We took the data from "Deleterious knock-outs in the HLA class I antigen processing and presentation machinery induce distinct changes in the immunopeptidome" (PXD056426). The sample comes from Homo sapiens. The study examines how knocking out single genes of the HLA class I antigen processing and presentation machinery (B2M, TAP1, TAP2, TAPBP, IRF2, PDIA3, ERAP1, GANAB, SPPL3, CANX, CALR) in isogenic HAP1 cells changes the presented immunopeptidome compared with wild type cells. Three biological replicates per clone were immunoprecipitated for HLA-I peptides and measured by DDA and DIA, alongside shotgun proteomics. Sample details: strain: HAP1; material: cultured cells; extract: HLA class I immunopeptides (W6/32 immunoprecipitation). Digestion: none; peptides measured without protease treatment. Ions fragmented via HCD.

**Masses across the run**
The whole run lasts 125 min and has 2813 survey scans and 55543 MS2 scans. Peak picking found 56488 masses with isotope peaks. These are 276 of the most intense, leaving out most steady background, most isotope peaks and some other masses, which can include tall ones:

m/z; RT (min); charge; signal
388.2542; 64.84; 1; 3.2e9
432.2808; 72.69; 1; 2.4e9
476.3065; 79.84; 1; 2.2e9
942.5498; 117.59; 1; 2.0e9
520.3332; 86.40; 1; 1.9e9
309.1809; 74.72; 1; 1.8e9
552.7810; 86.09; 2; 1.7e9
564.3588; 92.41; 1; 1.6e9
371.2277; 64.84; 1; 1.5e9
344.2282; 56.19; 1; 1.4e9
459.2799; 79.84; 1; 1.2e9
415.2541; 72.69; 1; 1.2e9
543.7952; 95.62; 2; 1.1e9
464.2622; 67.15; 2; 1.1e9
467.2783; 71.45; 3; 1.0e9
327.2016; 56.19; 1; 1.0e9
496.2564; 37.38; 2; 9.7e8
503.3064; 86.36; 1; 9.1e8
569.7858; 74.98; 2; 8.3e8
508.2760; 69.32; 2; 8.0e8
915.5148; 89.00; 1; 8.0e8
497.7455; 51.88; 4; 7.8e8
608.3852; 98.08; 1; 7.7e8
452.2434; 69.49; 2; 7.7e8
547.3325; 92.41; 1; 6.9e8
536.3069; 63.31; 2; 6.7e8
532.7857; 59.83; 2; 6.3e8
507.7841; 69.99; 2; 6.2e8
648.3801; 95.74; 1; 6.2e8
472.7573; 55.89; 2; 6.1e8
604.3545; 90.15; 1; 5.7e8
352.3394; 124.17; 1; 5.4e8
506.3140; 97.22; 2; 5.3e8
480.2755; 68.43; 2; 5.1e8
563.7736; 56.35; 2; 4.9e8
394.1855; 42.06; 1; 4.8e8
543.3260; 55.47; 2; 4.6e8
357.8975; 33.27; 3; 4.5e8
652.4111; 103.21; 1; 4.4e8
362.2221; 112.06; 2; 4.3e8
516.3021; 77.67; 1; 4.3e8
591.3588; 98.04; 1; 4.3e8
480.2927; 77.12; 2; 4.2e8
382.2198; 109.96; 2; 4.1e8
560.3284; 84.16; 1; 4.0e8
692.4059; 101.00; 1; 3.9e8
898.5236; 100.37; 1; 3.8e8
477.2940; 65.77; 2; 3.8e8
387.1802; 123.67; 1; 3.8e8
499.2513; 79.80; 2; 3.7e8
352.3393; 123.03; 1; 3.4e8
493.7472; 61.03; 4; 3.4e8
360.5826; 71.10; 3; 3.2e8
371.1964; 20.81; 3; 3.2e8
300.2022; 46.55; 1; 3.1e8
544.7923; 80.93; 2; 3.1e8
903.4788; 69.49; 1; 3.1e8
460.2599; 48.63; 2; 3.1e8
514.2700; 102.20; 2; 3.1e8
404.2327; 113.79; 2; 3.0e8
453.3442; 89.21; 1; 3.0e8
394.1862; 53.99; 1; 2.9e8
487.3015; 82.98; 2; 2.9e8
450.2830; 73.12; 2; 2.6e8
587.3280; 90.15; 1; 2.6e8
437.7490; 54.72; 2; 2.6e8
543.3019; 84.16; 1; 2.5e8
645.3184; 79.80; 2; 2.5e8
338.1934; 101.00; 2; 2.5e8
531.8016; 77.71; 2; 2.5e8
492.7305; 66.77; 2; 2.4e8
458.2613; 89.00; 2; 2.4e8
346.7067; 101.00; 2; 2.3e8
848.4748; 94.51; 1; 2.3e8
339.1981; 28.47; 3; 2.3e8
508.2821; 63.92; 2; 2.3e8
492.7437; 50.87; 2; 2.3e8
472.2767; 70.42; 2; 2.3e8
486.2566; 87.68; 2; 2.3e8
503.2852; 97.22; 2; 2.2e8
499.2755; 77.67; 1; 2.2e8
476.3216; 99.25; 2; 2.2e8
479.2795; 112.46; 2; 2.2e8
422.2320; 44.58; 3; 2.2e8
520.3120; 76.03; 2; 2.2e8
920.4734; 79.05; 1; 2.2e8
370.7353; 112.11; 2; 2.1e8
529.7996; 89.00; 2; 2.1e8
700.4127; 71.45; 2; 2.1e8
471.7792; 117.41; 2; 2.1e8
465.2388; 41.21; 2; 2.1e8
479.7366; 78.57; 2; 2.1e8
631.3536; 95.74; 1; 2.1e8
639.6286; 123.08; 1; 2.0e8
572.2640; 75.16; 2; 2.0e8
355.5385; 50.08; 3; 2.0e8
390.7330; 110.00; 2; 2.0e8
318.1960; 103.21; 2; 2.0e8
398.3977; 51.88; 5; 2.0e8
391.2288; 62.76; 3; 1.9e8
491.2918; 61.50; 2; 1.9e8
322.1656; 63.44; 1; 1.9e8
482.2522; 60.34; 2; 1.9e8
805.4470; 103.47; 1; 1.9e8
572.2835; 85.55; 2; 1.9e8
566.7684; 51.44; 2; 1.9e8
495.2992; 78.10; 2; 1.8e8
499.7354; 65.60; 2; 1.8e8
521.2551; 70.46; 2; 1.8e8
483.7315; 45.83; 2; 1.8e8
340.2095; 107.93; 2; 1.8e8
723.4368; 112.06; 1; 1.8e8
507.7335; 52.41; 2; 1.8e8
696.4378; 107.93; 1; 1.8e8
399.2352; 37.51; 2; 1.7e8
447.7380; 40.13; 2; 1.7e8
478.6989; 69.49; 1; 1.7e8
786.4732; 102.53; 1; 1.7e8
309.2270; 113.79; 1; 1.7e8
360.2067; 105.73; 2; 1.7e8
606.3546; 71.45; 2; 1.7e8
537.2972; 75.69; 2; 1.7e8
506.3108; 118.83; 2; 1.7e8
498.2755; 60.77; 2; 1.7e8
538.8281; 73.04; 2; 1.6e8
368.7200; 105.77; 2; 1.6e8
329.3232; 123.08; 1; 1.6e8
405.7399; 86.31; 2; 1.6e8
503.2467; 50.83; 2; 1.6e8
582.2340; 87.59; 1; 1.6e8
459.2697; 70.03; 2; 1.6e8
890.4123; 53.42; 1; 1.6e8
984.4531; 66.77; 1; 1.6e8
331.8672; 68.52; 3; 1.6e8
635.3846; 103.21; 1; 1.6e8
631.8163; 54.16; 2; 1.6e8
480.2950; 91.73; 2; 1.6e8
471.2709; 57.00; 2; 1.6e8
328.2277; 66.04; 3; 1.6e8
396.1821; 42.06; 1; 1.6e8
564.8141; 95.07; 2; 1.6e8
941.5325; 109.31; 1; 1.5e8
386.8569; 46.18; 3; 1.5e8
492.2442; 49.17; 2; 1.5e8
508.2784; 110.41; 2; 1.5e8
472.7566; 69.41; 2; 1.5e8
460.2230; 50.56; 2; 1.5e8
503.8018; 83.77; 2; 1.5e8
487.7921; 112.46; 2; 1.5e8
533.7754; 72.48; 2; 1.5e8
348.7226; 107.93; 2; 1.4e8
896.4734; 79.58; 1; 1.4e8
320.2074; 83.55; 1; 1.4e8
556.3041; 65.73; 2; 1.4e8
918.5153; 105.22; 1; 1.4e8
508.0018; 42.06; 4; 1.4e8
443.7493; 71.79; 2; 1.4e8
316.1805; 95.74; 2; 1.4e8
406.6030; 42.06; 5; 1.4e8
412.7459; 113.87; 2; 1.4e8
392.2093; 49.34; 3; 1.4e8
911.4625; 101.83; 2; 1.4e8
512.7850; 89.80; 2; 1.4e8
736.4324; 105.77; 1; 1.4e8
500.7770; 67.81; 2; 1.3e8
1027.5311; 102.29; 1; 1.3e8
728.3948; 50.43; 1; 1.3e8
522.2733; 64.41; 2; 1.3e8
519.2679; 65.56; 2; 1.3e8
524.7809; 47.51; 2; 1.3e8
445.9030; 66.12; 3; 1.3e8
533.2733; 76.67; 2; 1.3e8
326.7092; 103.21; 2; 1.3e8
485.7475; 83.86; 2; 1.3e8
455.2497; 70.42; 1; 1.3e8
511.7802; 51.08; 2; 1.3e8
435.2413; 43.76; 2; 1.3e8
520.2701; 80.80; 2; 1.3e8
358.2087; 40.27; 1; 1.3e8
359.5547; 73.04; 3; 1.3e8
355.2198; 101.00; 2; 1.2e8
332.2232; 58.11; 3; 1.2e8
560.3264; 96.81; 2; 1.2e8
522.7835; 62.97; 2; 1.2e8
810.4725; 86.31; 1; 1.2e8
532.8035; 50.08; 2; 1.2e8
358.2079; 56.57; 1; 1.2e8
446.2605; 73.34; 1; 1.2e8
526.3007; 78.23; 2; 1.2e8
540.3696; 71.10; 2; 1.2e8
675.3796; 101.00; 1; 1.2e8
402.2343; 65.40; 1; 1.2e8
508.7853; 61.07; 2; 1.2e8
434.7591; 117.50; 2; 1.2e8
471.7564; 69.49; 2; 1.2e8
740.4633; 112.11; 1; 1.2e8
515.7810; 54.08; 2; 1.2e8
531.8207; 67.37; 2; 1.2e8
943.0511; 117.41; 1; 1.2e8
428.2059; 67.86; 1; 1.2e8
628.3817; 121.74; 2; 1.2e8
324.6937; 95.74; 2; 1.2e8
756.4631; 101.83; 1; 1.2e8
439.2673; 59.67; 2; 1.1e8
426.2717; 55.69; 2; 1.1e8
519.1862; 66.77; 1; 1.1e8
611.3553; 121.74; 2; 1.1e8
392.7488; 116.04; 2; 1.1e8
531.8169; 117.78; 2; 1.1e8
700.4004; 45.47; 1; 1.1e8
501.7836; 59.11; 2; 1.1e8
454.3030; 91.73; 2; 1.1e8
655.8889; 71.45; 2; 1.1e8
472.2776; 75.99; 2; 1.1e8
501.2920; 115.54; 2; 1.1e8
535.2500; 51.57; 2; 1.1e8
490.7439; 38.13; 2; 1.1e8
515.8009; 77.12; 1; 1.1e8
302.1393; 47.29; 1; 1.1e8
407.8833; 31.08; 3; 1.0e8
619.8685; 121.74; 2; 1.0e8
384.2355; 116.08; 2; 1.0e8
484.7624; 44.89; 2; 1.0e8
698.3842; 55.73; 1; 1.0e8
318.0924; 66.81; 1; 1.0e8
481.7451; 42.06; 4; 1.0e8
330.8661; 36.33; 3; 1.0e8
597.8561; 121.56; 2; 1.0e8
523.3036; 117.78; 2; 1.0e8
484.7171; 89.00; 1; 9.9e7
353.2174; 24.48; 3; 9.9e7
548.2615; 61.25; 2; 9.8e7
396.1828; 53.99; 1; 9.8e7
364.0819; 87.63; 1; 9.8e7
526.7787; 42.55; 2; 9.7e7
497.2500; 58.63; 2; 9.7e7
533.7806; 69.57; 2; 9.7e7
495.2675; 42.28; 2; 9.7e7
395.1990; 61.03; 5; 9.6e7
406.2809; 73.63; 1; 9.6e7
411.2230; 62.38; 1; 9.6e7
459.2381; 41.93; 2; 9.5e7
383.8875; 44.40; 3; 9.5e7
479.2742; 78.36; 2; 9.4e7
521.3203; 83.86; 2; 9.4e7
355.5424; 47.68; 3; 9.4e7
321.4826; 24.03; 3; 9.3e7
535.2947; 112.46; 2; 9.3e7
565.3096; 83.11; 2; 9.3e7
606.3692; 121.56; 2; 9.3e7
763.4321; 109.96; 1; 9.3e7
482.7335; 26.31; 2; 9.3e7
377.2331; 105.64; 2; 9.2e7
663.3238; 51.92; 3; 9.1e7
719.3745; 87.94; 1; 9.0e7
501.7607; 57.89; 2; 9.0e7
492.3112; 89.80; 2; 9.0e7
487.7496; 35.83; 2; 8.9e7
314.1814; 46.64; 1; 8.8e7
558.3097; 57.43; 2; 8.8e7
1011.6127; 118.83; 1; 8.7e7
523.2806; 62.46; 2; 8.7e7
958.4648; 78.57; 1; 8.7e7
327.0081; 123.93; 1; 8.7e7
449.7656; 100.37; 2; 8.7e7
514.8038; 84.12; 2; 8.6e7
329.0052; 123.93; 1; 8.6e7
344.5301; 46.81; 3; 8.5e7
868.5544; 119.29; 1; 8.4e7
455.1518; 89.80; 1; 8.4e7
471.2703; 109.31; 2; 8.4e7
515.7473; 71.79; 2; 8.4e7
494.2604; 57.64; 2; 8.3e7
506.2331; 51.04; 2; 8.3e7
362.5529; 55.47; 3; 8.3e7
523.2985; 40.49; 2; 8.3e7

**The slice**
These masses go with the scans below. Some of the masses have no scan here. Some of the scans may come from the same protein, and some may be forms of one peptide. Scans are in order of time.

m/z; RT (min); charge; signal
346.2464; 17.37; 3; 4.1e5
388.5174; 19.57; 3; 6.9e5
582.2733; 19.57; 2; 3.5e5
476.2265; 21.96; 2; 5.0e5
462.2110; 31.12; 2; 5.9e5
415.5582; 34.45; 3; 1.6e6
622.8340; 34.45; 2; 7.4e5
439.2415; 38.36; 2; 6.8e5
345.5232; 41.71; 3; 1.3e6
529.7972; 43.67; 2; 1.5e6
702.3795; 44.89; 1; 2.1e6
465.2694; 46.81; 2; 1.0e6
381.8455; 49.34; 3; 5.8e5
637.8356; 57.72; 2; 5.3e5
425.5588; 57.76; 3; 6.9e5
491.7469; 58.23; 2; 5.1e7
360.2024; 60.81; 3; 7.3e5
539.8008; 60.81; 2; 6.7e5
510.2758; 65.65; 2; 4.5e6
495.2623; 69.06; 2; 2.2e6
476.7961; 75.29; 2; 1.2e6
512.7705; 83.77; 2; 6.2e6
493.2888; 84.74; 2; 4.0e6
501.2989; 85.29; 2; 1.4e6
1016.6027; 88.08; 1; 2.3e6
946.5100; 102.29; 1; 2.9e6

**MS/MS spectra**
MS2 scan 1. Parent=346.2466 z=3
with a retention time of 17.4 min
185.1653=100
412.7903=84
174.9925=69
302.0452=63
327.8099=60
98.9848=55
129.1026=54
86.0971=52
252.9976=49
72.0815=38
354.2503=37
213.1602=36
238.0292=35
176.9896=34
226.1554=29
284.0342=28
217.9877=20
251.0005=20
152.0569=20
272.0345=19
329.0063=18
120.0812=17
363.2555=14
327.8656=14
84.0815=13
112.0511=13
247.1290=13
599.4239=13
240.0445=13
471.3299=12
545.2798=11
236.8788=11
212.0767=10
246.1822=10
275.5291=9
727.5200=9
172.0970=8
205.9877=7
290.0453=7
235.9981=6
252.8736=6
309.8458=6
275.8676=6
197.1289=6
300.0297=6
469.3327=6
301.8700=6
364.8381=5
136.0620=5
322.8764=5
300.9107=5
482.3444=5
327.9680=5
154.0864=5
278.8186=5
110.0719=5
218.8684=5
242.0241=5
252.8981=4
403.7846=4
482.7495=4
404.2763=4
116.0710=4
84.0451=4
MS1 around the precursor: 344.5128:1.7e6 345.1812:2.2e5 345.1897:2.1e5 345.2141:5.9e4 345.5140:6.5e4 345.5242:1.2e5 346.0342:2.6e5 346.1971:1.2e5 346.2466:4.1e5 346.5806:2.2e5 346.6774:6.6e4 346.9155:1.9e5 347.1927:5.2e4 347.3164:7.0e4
Fragment ions: imm. V (72.08); imm. K-NH3 (84.08); imm. L/I (86.10); a2 (185.17); b2 (213.16); y2 (246.18); y7+++ (275.53); internal PKK (354.25); y7-NH3++ (404.28); y7++ (412.79); y8++ (469.33); y4 (471.33); internal KKPK (482.34); y5 (599.42); y6 (727.52)
Candidate: VLPKKPKKV
Confidence in the match: very high
Could also be: none in contention
Source protein: RecQ-like DNA helicase BLM (BLM, P54132)

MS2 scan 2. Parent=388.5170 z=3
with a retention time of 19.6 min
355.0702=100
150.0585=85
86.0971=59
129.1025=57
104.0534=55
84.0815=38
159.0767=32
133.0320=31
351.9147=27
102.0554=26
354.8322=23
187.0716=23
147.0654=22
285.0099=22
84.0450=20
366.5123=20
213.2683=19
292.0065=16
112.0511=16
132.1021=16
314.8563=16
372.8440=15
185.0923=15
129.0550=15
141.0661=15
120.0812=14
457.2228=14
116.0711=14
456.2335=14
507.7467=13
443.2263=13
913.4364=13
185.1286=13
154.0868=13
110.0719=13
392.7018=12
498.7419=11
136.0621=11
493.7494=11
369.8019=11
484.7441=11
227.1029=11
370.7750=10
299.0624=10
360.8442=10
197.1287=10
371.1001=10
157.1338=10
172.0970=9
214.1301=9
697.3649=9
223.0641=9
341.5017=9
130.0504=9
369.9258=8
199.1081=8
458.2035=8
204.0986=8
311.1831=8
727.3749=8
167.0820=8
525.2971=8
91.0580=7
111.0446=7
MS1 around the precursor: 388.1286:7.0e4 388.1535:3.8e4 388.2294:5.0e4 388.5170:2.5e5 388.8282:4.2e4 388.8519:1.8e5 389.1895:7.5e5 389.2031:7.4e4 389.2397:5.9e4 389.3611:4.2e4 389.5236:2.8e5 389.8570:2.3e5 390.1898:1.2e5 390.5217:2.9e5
Fragment ions: imm. E-H2O (84.05); imm. K-NH3 (84.08); imm. E (102.06); imm. M (104.05); y1 (150.06); a2 (159.08); b2 (187.07); b7++ (392.70); b8++ (457.22); b9-H2O++ (498.74); b9++ (507.75); b6 (697.36); b8 (913.44)
Candidate: GEKRPESETM
Confidence in the match: very high
Could also be: none in contention
Source protein: Nucleolar pre-ribosomal-associated protein 1 (URB1, O60287)

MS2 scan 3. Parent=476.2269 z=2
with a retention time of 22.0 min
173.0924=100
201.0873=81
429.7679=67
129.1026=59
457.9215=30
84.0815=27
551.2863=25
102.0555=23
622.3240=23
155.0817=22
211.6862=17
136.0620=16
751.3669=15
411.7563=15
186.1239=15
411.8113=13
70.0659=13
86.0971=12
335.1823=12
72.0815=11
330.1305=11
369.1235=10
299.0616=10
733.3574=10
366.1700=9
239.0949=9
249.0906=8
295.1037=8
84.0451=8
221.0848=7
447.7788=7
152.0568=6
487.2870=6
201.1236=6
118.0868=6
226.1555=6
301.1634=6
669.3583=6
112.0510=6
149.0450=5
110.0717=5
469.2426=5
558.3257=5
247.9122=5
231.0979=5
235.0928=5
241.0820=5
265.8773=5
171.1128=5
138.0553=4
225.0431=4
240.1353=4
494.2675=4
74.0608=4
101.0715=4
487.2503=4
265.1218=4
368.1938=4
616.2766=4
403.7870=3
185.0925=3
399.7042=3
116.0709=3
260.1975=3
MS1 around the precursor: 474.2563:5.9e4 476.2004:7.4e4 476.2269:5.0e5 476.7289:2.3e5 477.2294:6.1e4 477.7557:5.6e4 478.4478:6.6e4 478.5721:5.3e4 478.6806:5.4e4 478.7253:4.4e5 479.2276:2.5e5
Fragment ions: imm. V (72.08); imm. T (74.06); imm. E-H2O (84.05); imm. K-NH3 (84.08); imm. E (102.06); y1 (118.09); a2 (173.09); b2 (201.09); y2-CH4SO (201.12); y2 (265.12); b3 (330.13); y3 (366.17); y5-CH4SO (487.29); y4 (494.27); y5 (551.29); y6-CH4SO (558.33); y6 (622.32); y7-H2O (733.36); y7 (751.37)
Candidate: AEEAGKTM[+15.9949]V
Confidence in the match: very high
Could also be: none in contention
Source protein: Nucleolar pre-ribosomal-associated protein 1 (URB1, O60287)

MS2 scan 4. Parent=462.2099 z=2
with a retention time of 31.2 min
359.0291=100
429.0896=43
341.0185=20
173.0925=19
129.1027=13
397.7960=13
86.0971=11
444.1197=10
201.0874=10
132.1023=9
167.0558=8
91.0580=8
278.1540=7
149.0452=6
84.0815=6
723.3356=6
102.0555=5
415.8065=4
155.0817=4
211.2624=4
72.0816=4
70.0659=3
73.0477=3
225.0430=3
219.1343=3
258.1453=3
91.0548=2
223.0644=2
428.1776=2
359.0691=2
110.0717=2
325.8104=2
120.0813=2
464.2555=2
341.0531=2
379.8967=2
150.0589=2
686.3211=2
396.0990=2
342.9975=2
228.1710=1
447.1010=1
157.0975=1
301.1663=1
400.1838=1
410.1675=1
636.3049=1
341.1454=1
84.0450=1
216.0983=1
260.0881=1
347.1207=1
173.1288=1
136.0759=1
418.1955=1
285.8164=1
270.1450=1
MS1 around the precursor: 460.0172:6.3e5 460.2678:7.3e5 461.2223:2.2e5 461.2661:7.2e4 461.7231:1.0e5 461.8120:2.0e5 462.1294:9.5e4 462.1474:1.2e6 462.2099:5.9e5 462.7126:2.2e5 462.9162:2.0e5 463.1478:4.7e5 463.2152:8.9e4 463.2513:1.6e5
Fragment ions: imm. V (72.08); imm. E-H2O (84.05); imm. K-NH3 (84.08); imm. E (102.06); y1 (150.06); a2 (173.09); b2 (201.09); y2 (278.15); y4 (464.26); y6 (636.30); y7 (723.34)
Candidate: AESGDSVKM
Confidence in the match: high
Could also be: none in contention
Source protein: SR-related and CTD-associated factor 4 (SCAF4, O95104)

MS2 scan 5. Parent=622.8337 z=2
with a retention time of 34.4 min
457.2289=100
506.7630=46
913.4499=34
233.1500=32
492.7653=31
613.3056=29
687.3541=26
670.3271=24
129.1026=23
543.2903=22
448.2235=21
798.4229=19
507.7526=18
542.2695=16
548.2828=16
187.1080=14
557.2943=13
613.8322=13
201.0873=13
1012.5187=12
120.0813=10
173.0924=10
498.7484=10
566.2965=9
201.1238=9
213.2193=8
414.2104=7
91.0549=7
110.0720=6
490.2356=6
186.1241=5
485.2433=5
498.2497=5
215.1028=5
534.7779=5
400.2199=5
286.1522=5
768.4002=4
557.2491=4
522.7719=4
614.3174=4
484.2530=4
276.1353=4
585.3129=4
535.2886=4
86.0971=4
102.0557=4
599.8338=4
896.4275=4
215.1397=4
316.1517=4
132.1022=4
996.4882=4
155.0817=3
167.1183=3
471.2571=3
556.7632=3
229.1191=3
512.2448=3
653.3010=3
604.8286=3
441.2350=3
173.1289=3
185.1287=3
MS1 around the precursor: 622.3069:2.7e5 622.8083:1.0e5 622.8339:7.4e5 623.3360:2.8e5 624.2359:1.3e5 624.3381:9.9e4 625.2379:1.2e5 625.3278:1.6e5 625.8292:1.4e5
Fragment ions: imm. L/I (86.10); imm. E (102.06); y1 (132.10); internal VT-CO (173.13); internal GK (186.12); internal DV-CO (187.11); internal VT (201.12); internal DV (215.10); y2-H2O (215.14); y2 (233.15); b2 (286.15); internal DVT (316.15); internal GKDV (400.22); b3 (414.21); b8-H2O++ (448.22); b8++ (457.23); y9-H2O++ (471.26); b9-NH3++ (498.25); b9++ (506.76); b4 (542.27); b10-H2O++ (548.28); a5 (585.31); b5 (613.31); precursor-H2O++ (613.83); precursor-NH3++ (614.32); b6-NH3 (653.30); b6 (670.33); b7 (798.42); b8-NH3 (896.43); b8 (913.45); b9 (1012.52)
Candidate: REQQAGKDVTL
Confidence in the match: very high
Could also be: none in contention
Source protein: Methenyltetrahydrofolate synthase domain-containing protein (MTHFSD, Q2M296)

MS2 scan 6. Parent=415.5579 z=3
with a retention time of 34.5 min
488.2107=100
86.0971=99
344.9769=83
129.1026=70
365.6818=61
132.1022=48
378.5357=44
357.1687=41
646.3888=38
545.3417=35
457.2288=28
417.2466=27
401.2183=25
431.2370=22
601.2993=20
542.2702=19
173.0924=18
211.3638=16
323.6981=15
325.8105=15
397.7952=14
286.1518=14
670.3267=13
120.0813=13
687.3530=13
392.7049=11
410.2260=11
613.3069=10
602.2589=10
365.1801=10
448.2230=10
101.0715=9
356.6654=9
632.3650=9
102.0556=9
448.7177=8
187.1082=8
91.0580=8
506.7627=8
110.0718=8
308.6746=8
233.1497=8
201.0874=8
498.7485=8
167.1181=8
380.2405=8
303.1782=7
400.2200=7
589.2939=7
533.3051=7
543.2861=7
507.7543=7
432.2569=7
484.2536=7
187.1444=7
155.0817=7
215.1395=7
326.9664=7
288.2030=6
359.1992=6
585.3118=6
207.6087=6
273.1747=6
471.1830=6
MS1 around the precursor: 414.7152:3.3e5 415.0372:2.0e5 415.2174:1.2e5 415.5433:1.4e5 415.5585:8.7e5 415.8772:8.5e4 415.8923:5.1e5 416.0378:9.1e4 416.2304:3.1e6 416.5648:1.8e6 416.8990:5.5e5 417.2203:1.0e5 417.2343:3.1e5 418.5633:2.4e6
The same neutral mass as scan 5, in a different charge state and at about the same time. The peaks in common include scan 5's b2, b4, b5, b6, b8++, b9++, y1 and y2.
Fragment ions: imm. L/I (86.10); imm. Q (101.07); imm. E (102.06); y1 (132.10); b3++ (207.61); y2-H2O (215.14); y2 (233.15); b2 (286.15); internal GKDV (400.22); b8-H2O++ (448.22); b8-NH3++ (448.72); b8++ (457.23); b9++ (506.76); b4 (542.27); a5 (585.31); b5 (613.31); y6 (632.37); b6 (670.33)
Candidate: REQQAGKDVTL
Confidence in the match: very high
Could also be: none in contention
Source protein: Methenyltetrahydrofolate synthase domain-containing protein (MTHFSD, Q2M296)

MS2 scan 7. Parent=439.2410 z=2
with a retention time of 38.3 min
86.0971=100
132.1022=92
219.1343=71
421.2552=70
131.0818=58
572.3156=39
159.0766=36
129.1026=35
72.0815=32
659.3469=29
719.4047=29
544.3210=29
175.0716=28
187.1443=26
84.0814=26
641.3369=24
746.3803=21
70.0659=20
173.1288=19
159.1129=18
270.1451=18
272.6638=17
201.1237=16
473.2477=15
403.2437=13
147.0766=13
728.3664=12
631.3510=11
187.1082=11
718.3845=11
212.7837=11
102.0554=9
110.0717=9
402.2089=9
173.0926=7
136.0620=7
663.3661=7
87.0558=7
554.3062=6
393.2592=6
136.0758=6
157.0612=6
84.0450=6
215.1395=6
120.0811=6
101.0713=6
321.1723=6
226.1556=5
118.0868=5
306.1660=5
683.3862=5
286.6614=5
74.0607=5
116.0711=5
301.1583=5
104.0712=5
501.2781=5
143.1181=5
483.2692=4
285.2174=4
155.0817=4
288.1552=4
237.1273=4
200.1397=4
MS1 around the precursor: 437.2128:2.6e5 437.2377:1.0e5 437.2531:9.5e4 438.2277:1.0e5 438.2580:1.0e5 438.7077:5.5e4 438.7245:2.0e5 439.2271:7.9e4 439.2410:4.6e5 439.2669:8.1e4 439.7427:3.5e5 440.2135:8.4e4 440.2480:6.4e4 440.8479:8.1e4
Fragment ions: imm. V (72.08); imm. L/I (86.10); a2 (131.08); y1 (132.10); internal SS-CO (147.08); internal SS-H2O (157.06); b2 (159.08); internal VS-CO (159.11); internal SS (175.07); internal VS (187.11); y2-H2O (201.12); y2 (219.13); b5++ (237.13); b6++ (286.66); y3-H2O (288.16); y3 (306.17); b7-H2O++ (321.17); b4 (402.21); b5 (473.25); a6 (544.32); b6-H2O (554.31); b6 (572.32); a7 (631.35); b7-H2O (641.34); b7 (659.35); a8 (718.38); y7 (719.40); b8-H2O (728.37); b8 (746.38)
Candidate: SASRAVSSL
Confidence in the match: very high
Could also be: none in contention
Source protein: Serine/threonine-protein kinase DCLK1 (DCLK1, O15075)

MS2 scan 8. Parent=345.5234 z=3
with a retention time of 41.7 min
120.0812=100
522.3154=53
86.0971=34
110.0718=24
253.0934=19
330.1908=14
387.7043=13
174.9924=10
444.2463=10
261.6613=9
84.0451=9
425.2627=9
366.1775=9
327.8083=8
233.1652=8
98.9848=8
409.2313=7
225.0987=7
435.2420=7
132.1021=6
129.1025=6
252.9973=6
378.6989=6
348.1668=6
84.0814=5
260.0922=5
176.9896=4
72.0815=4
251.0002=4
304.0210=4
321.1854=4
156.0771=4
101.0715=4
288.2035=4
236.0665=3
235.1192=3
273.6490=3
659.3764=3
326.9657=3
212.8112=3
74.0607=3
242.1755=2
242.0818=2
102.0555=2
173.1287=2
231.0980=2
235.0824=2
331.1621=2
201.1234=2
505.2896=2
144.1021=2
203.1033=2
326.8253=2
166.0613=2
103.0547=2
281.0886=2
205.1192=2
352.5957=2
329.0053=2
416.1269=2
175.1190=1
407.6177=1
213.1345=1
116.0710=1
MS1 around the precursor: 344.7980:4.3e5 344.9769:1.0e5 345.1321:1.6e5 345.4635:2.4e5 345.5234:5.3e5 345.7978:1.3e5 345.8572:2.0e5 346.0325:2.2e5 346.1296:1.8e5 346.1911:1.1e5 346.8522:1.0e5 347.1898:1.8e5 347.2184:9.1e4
Fragment ions: imm. L/I (86.10); imm. H (110.07); imm. F (120.08); y1 (132.10); y3++ (213.13); internal DH-CO (225.10); a2 (233.17); internal HP (235.12); internal DH (253.09); y4++ (261.66); y2 (288.20); y5++ (330.19); internal LDH (366.18); y6-H2O++ (378.70); y6++ (387.70); y3 (425.26); y7-H2O++ (435.24); y7++ (444.25); y4-NH3 (505.29); y4 (522.32); y5 (659.38)
Candidate: FLDHPHRL
Confidence in the match: very high
Could also be: none in contention
Source protein: Stalled ribosome sensor GCN1 (GCN1, Q92616)

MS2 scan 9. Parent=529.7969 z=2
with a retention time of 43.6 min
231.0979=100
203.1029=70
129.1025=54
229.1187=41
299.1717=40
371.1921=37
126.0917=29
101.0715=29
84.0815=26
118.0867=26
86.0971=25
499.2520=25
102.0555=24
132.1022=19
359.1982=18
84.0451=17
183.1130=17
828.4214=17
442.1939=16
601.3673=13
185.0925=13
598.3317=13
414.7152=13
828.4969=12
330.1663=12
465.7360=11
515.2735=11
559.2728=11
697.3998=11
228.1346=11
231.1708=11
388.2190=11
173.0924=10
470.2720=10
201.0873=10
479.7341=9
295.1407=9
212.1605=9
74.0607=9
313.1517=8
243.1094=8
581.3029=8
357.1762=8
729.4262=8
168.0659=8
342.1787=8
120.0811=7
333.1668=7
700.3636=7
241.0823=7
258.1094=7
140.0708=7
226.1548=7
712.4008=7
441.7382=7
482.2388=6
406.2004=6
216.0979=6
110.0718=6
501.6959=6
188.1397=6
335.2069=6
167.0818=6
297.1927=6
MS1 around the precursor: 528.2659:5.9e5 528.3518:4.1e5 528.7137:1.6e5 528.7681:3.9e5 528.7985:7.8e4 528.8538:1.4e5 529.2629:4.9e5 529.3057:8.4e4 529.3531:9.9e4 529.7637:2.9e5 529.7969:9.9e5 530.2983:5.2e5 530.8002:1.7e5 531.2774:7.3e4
Fragment ions: a1 (74.06); imm. E-H2O (84.05); imm. K-NH3 (84.08); imm. L/I (86.10); imm. Q (101.07); imm. E (102.06); y1 (132.10); a2 (203.10); b2 (231.10); y2 (231.17); b3 (330.17); internal NQV (342.18); internal EVQ (357.18); b7-NH3++ (406.20); b7++ (414.72); y8-H2O++ (470.27); y5 (601.37); b6 (700.36); y6-NH3 (712.40); y6 (729.43); b7 (828.42); y7 (828.50)
Candidate: TEVQKNQVL
Confidence in the match: very high
Could also be: none in contention
Source protein: Thiopurine S-methyltransferase (TPMT, P51580)

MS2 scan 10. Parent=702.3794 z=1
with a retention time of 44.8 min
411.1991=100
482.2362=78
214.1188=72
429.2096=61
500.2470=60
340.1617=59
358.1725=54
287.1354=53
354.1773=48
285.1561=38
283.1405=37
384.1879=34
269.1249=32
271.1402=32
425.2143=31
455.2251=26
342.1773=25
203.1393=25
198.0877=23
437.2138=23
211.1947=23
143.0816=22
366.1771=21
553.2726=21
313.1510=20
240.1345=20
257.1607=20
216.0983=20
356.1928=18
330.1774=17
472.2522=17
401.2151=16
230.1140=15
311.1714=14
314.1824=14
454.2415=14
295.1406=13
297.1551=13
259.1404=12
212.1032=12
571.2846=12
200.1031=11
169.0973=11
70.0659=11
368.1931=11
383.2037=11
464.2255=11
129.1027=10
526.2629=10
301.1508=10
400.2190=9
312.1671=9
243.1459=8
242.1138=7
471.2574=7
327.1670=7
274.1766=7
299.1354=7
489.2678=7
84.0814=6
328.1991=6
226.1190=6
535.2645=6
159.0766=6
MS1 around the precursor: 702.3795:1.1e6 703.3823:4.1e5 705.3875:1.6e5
Fragment ions: b2 (143.08); internal AGS-H2O (198.09); internal AAG (200.10); y2 (203.14); internal SAA-H2O (212.10); b3 (214.12); internal AGS (216.10); internal SAA (230.11); a4 (257.16); internal AAAG (271.14); y3 (274.18); b4 (285.16); internal AAGS (287.14); a5 (314.18); b5 (342.18); y5-H2O (400.22); a6 (401.22); b6-H2O (411.20); b6 (429.21); y6-H2O (471.26); a7 (472.25); b7-H2O (482.24); y6 (489.27); b7 (500.25); b8-H2O (553.27); b8 (571.28)
Candidate: AAAAGSAAL
Confidence in the match: low
Could also be: AAAASGAAI, low; AAAGSAALA, very low
The evidence is split between these peptides.
Source protein: ATM interactor (ATMIN, O43313), if the peptide is right

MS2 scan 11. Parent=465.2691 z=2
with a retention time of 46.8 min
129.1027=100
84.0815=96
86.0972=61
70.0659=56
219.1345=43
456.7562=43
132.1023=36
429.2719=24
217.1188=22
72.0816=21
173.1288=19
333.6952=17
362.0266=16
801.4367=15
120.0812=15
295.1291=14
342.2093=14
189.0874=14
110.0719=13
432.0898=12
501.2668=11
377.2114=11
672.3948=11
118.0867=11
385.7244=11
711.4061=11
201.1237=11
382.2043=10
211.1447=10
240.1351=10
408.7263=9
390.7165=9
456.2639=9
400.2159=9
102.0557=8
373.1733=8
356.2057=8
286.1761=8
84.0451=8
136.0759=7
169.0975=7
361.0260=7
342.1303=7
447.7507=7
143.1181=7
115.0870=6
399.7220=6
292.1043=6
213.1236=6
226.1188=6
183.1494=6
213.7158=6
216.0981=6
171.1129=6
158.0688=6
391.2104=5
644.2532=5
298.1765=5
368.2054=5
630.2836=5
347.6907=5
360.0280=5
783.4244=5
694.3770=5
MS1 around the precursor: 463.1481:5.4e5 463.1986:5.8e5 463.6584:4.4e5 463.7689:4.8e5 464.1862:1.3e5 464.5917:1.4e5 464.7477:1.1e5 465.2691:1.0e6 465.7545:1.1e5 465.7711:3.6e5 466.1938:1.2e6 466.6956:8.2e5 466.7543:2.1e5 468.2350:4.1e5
Fragment ions: imm. P (70.07); imm. E-H2O (84.05); imm. K-NH3 (84.08); imm. L/I (86.10); imm. E (102.06); y1 (132.10); y2-H2O (201.12); y2 (219.13); b2-H2O (240.14); internal PLS (298.18); b6-NH3++ (347.69); b6++ (356.21); b3 (373.17); b7-H2O++ (390.72); b7-NH3++ (391.21); b7++ (399.72); y4 (429.27); precursor-H2O++ (456.26); precursor-NH3++ (456.76); b4 (501.27); y6 (672.39); b6-NH3 (694.38); b6 (711.41); y7-H2O (783.42); y7 (801.44)
Candidate: KEDKPLSL
Confidence in the match: very high
Could also be: none in contention
Source protein: snRNA-activating protein complex subunit 1 (SNAPC1, Q16533)

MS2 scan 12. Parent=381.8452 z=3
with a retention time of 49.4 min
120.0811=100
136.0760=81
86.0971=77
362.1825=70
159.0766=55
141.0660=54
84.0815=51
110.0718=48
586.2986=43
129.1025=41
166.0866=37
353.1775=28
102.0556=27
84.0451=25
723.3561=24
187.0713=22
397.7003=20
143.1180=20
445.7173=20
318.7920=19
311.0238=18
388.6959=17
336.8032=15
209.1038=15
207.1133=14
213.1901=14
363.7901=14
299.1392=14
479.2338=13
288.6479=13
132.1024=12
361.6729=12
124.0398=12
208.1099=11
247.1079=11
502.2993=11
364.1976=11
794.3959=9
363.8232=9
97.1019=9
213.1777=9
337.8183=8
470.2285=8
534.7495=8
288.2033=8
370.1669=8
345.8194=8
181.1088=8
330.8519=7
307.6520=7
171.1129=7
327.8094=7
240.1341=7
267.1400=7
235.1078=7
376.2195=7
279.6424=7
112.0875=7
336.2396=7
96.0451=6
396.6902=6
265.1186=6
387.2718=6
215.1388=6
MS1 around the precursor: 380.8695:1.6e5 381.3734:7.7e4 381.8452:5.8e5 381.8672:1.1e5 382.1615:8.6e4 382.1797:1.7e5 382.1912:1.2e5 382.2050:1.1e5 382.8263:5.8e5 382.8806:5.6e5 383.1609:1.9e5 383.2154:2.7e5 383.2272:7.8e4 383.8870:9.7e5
Fragment ions: imm. E-H2O (84.05); imm. E (102.06); imm. H (110.07); imm. R-NH3 (112.09); imm. F (120.08); imm. Y (136.08); a2 (159.08); y1 (166.09); internal AH-CO (181.11); b2 (187.07); internal YA-CO (207.11); internal AH (209.10); internal YA (235.11); y5-H2O++ (353.18); y5++ (362.18); y6-H2O++ (388.70); y6++ (397.70); y7-H2O++ (470.23); y7++ (479.23); y8-H2O++ (534.75); y4 (586.30); y5 (723.36); y6 (794.40)
Candidate: GEYAHTRYF
Confidence in the match: very high
Could also be: none in contention
Source protein: Small ribosomal subunit protein uS2m (MRPS2, Q9Y399)

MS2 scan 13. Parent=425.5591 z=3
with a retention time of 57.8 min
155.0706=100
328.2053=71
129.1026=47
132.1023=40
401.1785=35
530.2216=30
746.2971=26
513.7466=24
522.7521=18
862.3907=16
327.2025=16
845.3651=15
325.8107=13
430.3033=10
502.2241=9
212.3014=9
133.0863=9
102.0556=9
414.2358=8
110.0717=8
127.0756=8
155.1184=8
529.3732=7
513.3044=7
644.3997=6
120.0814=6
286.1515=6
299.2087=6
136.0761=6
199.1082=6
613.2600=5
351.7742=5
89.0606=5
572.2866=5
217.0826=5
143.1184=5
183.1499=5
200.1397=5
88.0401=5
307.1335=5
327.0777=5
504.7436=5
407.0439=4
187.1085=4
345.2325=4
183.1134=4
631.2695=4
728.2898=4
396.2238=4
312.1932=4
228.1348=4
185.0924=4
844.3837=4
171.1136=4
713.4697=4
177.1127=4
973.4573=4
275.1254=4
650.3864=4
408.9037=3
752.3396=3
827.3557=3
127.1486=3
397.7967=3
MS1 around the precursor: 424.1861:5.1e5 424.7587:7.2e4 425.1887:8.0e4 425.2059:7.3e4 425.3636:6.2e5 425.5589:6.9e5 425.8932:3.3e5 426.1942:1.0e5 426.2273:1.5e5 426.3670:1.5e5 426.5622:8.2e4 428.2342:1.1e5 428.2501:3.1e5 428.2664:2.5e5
Fragment ions: imm. D (88.04); imm. E (102.06); y1 (132.10); b2 (286.15); internal VKA (299.21); b5-H2O++ (307.13); b3 (401.18); internal DVKA (414.24); y4 (430.30); a4 (502.22); b9-H2O++ (513.75); b9++ (522.75); y5 (529.37); b4 (530.22); b10++ (572.29); b5-H2O (613.26); b5 (631.27); y6 (644.40); b6-H2O (728.29); b6 (746.30); b7-H2O (827.36); b7 (845.37); b8 (973.46)
Candidate: REDETDVKAVL
Confidence in the match: very high
Could also be: none in contention
Source protein: Serine/threonine-protein kinase ATR (ATR, Q13535)

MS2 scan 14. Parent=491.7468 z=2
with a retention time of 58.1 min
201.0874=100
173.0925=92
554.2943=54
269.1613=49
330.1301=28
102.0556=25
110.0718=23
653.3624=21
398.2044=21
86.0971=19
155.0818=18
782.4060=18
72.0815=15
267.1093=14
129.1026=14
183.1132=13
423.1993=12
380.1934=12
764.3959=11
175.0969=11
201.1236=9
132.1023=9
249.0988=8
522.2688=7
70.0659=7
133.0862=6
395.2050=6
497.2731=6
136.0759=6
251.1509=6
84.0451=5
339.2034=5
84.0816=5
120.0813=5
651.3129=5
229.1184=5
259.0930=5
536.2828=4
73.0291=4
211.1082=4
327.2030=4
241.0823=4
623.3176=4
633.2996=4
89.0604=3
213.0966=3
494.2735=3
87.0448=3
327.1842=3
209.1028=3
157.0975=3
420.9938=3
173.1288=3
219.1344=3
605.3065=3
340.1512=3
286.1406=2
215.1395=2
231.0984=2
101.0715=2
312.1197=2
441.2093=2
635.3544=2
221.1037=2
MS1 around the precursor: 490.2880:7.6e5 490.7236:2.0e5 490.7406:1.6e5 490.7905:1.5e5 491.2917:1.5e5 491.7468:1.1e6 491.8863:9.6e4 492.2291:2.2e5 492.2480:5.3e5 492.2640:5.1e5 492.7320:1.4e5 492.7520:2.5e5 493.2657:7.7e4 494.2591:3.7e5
Fragment ions: imm. V (72.08); imm. E-H2O (84.05); imm. L/I (86.10); imm. E (102.06); imm. H (110.07); internal VG-CO (129.10); y1 (132.10); internal VG (157.10); a2 (173.09); b2 (201.09); internal EV-CO (201.12); internal EV-H2O (211.11); internal EV (229.12); internal EE-CO (231.10); internal EE-H2O (241.08); internal EH-H2O (249.10); y2-H2O (251.15); internal EE (259.09); internal EH (267.11); y2 (269.16); internal EVG (286.14); b3-H2O (312.12); y6++ (327.18); b3 (330.13); y3-H2O (380.19); y3 (398.20); internal GVEH (423.20); y4 (497.27); y5-H2O (536.28); y5 (554.29); y6-H2O (635.35); y6 (653.36); y7-H2O (764.40); y7 (782.41)
Candidate: AEEVGVEHL
Confidence in the match: very high
Could also be: none in contention
Source protein: 26S proteasome non-ATPase regulatory subunit 7 (PSMD7, P51665)

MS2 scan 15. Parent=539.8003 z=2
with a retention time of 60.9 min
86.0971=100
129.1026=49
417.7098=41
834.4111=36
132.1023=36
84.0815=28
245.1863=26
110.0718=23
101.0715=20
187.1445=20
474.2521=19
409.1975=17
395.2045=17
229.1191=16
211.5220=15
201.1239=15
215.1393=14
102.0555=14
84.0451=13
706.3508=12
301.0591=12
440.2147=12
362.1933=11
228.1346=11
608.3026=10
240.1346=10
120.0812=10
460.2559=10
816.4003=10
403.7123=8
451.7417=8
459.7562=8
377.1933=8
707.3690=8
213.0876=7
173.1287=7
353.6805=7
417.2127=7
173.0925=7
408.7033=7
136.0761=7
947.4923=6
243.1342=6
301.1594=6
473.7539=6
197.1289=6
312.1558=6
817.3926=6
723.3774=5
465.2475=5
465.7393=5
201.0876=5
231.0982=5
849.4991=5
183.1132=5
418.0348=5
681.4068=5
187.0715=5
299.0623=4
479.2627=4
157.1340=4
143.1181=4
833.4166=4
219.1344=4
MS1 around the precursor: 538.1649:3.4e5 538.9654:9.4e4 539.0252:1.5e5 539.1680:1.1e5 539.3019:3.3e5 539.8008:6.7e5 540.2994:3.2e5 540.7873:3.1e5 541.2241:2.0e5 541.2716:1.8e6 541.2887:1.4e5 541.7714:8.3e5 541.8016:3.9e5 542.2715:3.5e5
Fragment ions: imm. E-H2O (84.05); imm. K-NH3 (84.08); imm. L/I (86.10); imm. Q (101.07); imm. E (102.06); imm. H (110.07); y1 (132.10); internal PD (213.09); internal VQ (228.13); b2-H2O (240.13); y2 (245.19); internal PDV (312.16); b6++ (353.68); b3-H2O (377.19); b3 (395.20); b7-H2O++ (408.70); b7-NH3++ (409.20); b7++ (417.71); internal PDVQ (440.21); b8-H2O++ (465.25); b8-NH3++ (465.74); b8++ (474.25); b6 (706.35); b7-H2O (816.40); b7-NH3 (817.39); b7 (834.41); b8 (947.49)
Candidate: KEHPDVQLL
Confidence in the match: high
Could also be: none in contention
Source protein: Neuroepithelial cell-transforming gene 1 protein (NET1, Q7Z628)

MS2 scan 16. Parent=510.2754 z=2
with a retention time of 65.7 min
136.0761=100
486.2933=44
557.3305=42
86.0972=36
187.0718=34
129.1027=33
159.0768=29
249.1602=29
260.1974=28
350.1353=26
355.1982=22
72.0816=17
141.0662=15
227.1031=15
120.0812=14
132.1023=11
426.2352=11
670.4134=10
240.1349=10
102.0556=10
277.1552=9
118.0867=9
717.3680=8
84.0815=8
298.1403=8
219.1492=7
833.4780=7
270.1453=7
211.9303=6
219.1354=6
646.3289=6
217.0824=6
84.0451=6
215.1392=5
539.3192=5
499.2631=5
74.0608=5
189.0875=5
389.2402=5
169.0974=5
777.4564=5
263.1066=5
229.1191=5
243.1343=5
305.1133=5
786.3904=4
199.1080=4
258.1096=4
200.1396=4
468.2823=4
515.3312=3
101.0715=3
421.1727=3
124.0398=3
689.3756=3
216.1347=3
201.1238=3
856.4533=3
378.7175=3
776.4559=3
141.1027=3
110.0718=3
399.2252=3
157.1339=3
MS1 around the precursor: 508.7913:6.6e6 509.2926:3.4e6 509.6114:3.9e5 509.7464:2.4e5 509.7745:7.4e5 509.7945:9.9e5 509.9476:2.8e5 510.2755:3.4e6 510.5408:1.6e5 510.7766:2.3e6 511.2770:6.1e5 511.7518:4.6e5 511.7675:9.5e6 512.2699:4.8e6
Fragment ions: imm. E-H2O (84.05); imm. K-NH3 (84.08); imm. L/I (86.10); imm. E (102.06); y1 (132.10); imm. Y (136.08); internal AP-CO (141.10); a2 (159.08); internal AP (169.10); b2 (187.07); internal PE-CO (199.11); internal PE (227.10); internal YI-CO (249.16); y2 (260.20); internal YI (277.16); internal APE (298.14); b3 (350.14); internal PEK (355.20); y3 (389.24); internal APEK (426.24); y4-H2O (468.28); y4 (486.29); y5-H2O (539.32); y5 (557.33); y6 (670.41); y7 (833.48)
Candidate: GEYIAPEKI
Confidence in the match: very high
Could also be: none in contention
Source protein: Long-chain-fatty-acid--CoA ligase 1 (ACSL1, P33121) (or a close relative)

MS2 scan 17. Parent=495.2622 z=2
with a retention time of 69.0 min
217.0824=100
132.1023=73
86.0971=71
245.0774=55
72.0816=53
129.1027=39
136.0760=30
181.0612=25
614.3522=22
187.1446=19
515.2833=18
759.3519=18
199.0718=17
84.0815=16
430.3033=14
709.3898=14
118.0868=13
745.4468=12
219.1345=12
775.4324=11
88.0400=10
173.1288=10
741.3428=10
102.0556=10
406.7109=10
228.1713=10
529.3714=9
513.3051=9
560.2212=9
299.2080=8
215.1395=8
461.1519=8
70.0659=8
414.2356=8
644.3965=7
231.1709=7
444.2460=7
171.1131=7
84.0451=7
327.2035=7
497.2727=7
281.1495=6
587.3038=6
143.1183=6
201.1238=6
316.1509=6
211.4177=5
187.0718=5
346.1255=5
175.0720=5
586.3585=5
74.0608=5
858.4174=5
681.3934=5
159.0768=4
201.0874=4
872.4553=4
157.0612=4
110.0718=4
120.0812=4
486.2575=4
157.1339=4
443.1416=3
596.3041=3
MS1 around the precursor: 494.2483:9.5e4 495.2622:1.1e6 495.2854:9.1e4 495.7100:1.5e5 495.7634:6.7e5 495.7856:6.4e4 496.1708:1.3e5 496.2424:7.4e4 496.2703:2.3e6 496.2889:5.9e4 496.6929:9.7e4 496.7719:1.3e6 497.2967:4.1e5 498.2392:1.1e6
Relative to scan 13, this peptide measures about 285.15 Da lighter. Recurring here: that scan's y1, y4, y5 and y6. Shifted by that mass: scan 13's b4 to 245.08 (b2 here), b5 to 346.13 (b3 here), b6 to 461.15 (b4 here), b7 to 560.22 (b5 here).
Fragment ions: imm. V (72.08); imm. T (74.06); imm. E-H2O (84.05); imm. K-NH3 (84.08); imm. L/I (86.10); a1 (88.04); imm. E (102.06); y1 (132.10); internal AV-CO (143.12); internal AV (171.11); a2 (217.08); internal VK (228.17); y2 (231.17); b2 (245.08); internal VKA (299.21); internal TDV (316.15); b3 (346.13); internal DVKA (414.24); y4 (430.30); b4-H2O (443.14); internal TDVK (444.25); b4 (461.15); precursor-H2O++ (486.26); y5 (529.37); b5 (560.22); y6 (644.40); b7-H2O (741.34); y7 (745.45); b7 (759.35); b8 (858.42)
Candidate: DETDVKAVL
Confidence in the match: very high
Could also be: none in contention
Source protein: Serine/threonine-protein kinase ATR (ATR, Q13535)

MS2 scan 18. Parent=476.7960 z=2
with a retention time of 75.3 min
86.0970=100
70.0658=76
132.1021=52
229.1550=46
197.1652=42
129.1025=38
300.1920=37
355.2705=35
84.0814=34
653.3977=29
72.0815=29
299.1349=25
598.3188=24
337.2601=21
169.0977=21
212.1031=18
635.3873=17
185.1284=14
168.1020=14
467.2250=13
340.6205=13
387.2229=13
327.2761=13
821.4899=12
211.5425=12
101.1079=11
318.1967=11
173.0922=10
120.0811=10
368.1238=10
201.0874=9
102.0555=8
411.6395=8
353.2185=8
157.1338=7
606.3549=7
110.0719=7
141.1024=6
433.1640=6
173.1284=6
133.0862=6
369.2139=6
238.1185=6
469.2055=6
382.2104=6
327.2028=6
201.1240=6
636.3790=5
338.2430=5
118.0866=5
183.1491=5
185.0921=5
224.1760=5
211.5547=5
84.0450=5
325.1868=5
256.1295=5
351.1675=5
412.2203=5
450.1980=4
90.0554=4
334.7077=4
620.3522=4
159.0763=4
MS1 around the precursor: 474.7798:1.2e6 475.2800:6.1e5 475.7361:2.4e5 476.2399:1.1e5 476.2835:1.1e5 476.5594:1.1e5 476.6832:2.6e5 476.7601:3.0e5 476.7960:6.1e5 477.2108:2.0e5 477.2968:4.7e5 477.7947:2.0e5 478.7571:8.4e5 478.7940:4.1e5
Fragment ions: imm. P (70.07); imm. K-NH3 (84.08); imm. L/I (86.10); a1 (101.11); y1 (132.10); internal PA-CO (141.10); internal PA (169.10); internal SP (185.09); y2-H2O (185.13); internal PN (212.10); b2-H2O (224.18); internal SPA-H2O (238.12); internal SPA (256.13); internal PNS (299.13); y3 (300.19); b6-H2O++ (318.20); internal LPN (325.19); b6++ (327.20); a3 (327.28); b3-H2O (337.26); b3-NH3 (338.24); b3 (355.27); y4-H2O (369.21); y4 (387.22); internal LPNS (412.22); internal PNSPA (467.23); y6 (598.32); b6-H2O (635.39); b6 (653.40); b8 (821.49)
Candidate: KILPNSPAL
Confidence in the match: very high
Could also be: none in contention
Source protein: ATM interactor (ATMIN, O43313)

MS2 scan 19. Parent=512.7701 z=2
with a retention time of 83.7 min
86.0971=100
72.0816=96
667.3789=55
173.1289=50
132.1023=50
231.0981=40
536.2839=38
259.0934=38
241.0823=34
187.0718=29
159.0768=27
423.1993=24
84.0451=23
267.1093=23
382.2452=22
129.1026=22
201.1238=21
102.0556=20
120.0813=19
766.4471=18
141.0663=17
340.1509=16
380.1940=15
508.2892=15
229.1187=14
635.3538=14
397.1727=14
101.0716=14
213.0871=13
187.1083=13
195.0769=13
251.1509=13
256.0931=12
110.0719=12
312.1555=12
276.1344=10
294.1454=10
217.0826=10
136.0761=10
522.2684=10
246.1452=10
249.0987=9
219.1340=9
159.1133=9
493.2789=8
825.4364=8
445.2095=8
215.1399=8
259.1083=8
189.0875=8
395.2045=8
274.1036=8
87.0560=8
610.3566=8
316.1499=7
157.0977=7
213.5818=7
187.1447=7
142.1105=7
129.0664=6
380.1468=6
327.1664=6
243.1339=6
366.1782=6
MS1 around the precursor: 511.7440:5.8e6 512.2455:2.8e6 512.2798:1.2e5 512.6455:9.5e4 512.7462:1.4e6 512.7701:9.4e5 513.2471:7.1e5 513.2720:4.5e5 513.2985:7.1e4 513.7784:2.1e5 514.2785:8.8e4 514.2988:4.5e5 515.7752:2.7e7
Fragment ions: imm. V (72.08); imm. E-H2O (84.05); imm. L/I (86.10); a1 (102.06); imm. H (110.07); internal VG-CO (129.10); y1 (132.10); internal VG (157.10); internal EV-CO (201.12); internal EV (229.12); a2 (231.10); b2-H2O (241.08); internal EH-H2O (249.10); internal HL (251.15); b2 (259.09); internal EH (267.11); b3-H2O (340.15); internal VEH (366.18); internal EHL (380.19); y3 (382.25); b4-H2O (397.17); internal GVEH (423.20); y4-H2O (493.28); y5 (610.36); y6 (667.38); y7 (766.45)
Candidate: EEVGVEHLL
Confidence in the match: very high
Could also be: none in contention
Source protein: 26S proteasome non-ATPase regulatory subunit 7 (PSMD7, P51665)

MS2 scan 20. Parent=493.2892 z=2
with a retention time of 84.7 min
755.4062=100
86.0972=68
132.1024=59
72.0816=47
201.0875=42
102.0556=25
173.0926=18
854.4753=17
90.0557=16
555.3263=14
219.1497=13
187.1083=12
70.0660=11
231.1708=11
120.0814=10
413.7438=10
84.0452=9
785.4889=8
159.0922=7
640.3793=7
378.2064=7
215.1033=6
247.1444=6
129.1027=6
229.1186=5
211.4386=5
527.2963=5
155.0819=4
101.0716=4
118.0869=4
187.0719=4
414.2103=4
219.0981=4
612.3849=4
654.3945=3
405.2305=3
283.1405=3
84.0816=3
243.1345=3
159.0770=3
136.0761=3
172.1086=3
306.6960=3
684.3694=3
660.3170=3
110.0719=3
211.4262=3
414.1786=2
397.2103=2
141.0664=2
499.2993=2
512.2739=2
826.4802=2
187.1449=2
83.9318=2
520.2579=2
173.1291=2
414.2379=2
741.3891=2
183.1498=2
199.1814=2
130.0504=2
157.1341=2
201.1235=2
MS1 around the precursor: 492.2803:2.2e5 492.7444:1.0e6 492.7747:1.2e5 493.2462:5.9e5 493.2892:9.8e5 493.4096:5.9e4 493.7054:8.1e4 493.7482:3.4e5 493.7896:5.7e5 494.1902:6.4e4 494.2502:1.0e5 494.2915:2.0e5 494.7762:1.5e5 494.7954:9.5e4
Fragment ions: imm. V (72.08); imm. E-H2O (84.05); imm. L/I (86.10); imm. E (102.06); y1 (132.10); internal EG-CO (159.08); a2 (173.09); internal EG (187.07); internal DV-CO (187.11); b2 (201.09); internal ID-CO (201.12); internal DV (215.10); internal ID (229.12); y2 (231.17); b7++ (378.21); b4 (414.21); a5 (499.30); b5 (527.30); a6 (612.38); b6 (640.38); b7 (755.41); y7 (785.49); a8 (826.48); b8 (854.48)
Candidate: AEGRIIDVI
Confidence in the match: very high
Could also be: none in contention
Source protein: Dipeptidyl peptidase 8 (DPP8, Q6V1X1)

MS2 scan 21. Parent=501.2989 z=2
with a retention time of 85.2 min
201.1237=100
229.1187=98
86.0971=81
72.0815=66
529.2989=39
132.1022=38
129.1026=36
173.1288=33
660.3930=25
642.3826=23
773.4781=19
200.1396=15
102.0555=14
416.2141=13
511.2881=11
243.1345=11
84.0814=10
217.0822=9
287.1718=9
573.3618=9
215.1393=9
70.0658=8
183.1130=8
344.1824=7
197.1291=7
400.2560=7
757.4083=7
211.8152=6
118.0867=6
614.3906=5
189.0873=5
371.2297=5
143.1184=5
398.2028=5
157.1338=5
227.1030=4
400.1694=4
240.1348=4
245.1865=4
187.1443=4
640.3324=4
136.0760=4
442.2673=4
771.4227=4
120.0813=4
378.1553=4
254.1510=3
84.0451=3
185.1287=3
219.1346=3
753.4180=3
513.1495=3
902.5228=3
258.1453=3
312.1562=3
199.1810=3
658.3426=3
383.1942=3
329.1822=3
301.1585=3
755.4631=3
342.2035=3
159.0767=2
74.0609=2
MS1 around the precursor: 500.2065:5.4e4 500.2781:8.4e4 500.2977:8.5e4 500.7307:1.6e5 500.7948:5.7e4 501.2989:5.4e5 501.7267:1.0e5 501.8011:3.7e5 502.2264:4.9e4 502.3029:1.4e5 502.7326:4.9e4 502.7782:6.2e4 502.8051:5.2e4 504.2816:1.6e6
Fragment ions: imm. V (72.08); imm. E-H2O (84.05); imm. K-NH3 (84.08); imm. L/I (86.10); imm. E (102.06); y1 (132.10); internal SA (159.08); internal AK (200.14); a2 (201.12); internal EI-CO (215.14); b2 (229.12); internal KE-H2O (240.13); internal EI (243.13); y2 (245.19); internal KE (258.15); internal SAK (287.17); internal AKE (329.18); b3 (342.20); internal KEL (371.23); internal ISAK (400.26); internal SAKE (416.21); internal AKEL (442.27); y5 (573.36); y6-H2O (642.38); y6 (660.39); y7-H2O (755.46); b7 (757.41); y7 (773.48); y8 (902.52)
Candidate: VEISAKELI
Confidence in the match: very high
Could also be: none in contention
Source protein: DNA polymerase alpha catalytic subunit (POLA1, P09884)

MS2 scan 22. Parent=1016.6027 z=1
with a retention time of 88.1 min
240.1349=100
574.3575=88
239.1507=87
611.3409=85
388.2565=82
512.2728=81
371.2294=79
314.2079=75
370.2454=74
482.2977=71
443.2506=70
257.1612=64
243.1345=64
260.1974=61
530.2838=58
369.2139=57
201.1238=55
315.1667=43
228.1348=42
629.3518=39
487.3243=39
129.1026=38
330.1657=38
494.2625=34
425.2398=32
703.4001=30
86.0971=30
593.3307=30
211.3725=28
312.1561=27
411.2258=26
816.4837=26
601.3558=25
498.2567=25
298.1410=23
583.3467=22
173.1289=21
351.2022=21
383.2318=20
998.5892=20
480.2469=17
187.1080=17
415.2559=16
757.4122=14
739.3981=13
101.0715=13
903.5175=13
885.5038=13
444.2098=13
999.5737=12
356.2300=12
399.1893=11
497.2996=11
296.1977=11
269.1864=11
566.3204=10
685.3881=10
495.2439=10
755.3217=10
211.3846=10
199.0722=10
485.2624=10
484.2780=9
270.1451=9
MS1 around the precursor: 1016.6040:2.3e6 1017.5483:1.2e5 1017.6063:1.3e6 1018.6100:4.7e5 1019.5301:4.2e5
Fragment ions: imm. L/I (86.10); imm. Q (101.07); a2 (173.13); internal SV (187.11); b2 (201.12); internal VQ (228.13); internal LE (243.13); internal QK (257.16); y2 (260.20); internal LES-H2O (312.16); b3 (314.21); internal SVQ (315.17); internal LES (330.17); internal VQK (356.23); y3-H2O (370.25); y3 (388.26); a4 (415.26); b4-H2O (425.24); b4 (443.25); internal ESVQ (444.21); y4 (487.32); b5-H2O (512.27); b5 (530.28); y5 (574.36); a6 (601.36); b6-H2O (611.34); b6 (629.35); y6-H2O (685.39); y6 (703.40); b7-H2O (739.40); b7 (757.41); y7 (816.48); b8 (885.50); precursor-H2O (998.59); precursor-NH3 (999.57)
Candidate: SLLESVQKL
Confidence in the match: very high
Could also be: none in contention
Source protein: Serine/threonine-protein kinase ATR (ATR, Q13535)

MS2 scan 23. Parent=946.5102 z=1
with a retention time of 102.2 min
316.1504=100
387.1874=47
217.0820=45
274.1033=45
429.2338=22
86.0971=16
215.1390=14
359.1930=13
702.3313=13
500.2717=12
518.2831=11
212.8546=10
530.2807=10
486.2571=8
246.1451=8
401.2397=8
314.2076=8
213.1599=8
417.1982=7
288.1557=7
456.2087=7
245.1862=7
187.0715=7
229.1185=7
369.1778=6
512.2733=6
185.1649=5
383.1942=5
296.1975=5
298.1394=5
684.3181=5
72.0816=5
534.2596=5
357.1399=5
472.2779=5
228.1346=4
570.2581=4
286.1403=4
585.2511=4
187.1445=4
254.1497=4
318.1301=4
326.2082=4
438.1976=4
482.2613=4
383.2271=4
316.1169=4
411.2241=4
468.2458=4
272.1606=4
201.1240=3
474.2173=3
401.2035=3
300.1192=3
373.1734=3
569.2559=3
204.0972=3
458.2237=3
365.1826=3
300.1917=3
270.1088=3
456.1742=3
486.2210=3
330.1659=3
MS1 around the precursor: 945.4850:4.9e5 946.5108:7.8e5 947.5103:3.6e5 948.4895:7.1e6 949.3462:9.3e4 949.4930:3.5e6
Fragment ions: imm. V (72.08); imm. L/I (86.10); internal VI-CO (185.16); internal IT-CO (187.14); internal EV-CO (201.12); internal VI (213.16); internal IT (215.14); b2 (217.08); internal EV (229.12); y2 (245.19); internal ITG-H2O (254.15); internal ITG (272.16); internal TGD (274.10); internal GDL (286.14); a3 (288.16); internal VIT-H2O (296.20); internal VIT (314.21); b3 (316.15); internal ITGD (387.19); a4 (401.24); b4-H2O (411.22); b4 (429.23); y5-H2O (500.27); b5-H2O (512.27); y5 (518.28); b5 (530.28); b7-H2O (684.32); b7 (702.33)
Candidate: SEVITGDLL
Confidence in the match: moderate
Could also be: VLTDTGDIL, very low
The evidence is split between these peptides.
Source protein: Solute carrier family 35 member F6 (SLC35F6, Q8N357), if the peptide is right

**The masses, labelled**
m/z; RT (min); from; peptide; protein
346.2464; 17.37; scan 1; VLPKKPKKV; BLM
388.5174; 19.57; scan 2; GEKRPESETM; URB1
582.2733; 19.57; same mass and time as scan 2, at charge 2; GEKRPESETM; URB1
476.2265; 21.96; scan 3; AEEAGKTM[+15.9949]V; URB1
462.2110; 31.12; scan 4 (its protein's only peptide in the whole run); AESGDSVKM; SCAF4 (rests on one peptide)
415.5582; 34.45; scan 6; REQQAGKDVTL; MTHFSD
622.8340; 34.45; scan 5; REQQAGKDVTL; MTHFSD
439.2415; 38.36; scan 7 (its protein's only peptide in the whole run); SASRAVSSL; DCLK1 (rests on one peptide)
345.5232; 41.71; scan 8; FLDHPHRL; GCN1
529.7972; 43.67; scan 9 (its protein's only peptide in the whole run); TEVQKNQVL; TPMT (rests on one peptide)
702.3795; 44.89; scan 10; AAAAGSAAL (only a guess); ATMIN, if the peptide is right
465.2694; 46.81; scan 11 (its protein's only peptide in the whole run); KEDKPLSL; SNAPC1 (rests on one peptide)
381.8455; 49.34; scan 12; GEYAHTRYF; MRPS2
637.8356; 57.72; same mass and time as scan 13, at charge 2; REDETDVKAVL; ATR
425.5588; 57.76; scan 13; REDETDVKAVL; ATR
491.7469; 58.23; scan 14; AEEVGVEHL; PSMD7
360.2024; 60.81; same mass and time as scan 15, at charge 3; KEHPDVQLL; NET1
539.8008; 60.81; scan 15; KEHPDVQLL; NET1
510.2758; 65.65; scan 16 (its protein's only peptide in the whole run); GEYIAPEKI; ACSL1 (or a close relative) (rests on one peptide)
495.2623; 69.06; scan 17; DETDVKAVL; ATR
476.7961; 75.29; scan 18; KILPNSPAL; ATMIN
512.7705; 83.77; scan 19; EEVGVEHLL; PSMD7
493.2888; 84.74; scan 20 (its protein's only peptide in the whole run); AEGRIIDVI; DPP8 (rests on one peptide)
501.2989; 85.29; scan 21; VEISAKELI; POLA1
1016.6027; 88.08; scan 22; SLLESVQKL; ATR
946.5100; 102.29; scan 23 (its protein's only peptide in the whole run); SEVITGDLL (uncertain); SLC35F6, if the peptide is right (rests on one peptide)

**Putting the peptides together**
- Scans 2 and 3: 2 peptides of Nucleolar pre-ribosomal-associated protein 1 (URB1, O60287). These scans cover residues 87-96 and 295-303 of its 2271 residues.
- Scans 13, 17 and 22: 3 peptides of Serine/threonine-protein kinase ATR (ATR, Q13535). These scans cover residues 549-557 and 796-806 of its 2644 residues.
- Scans 14 and 19: 2 peptides of 26S proteasome non-ATPase regulatory subunit 7 (PSMD7, P51665). These scans cover residues 167-176 of its 324 residues.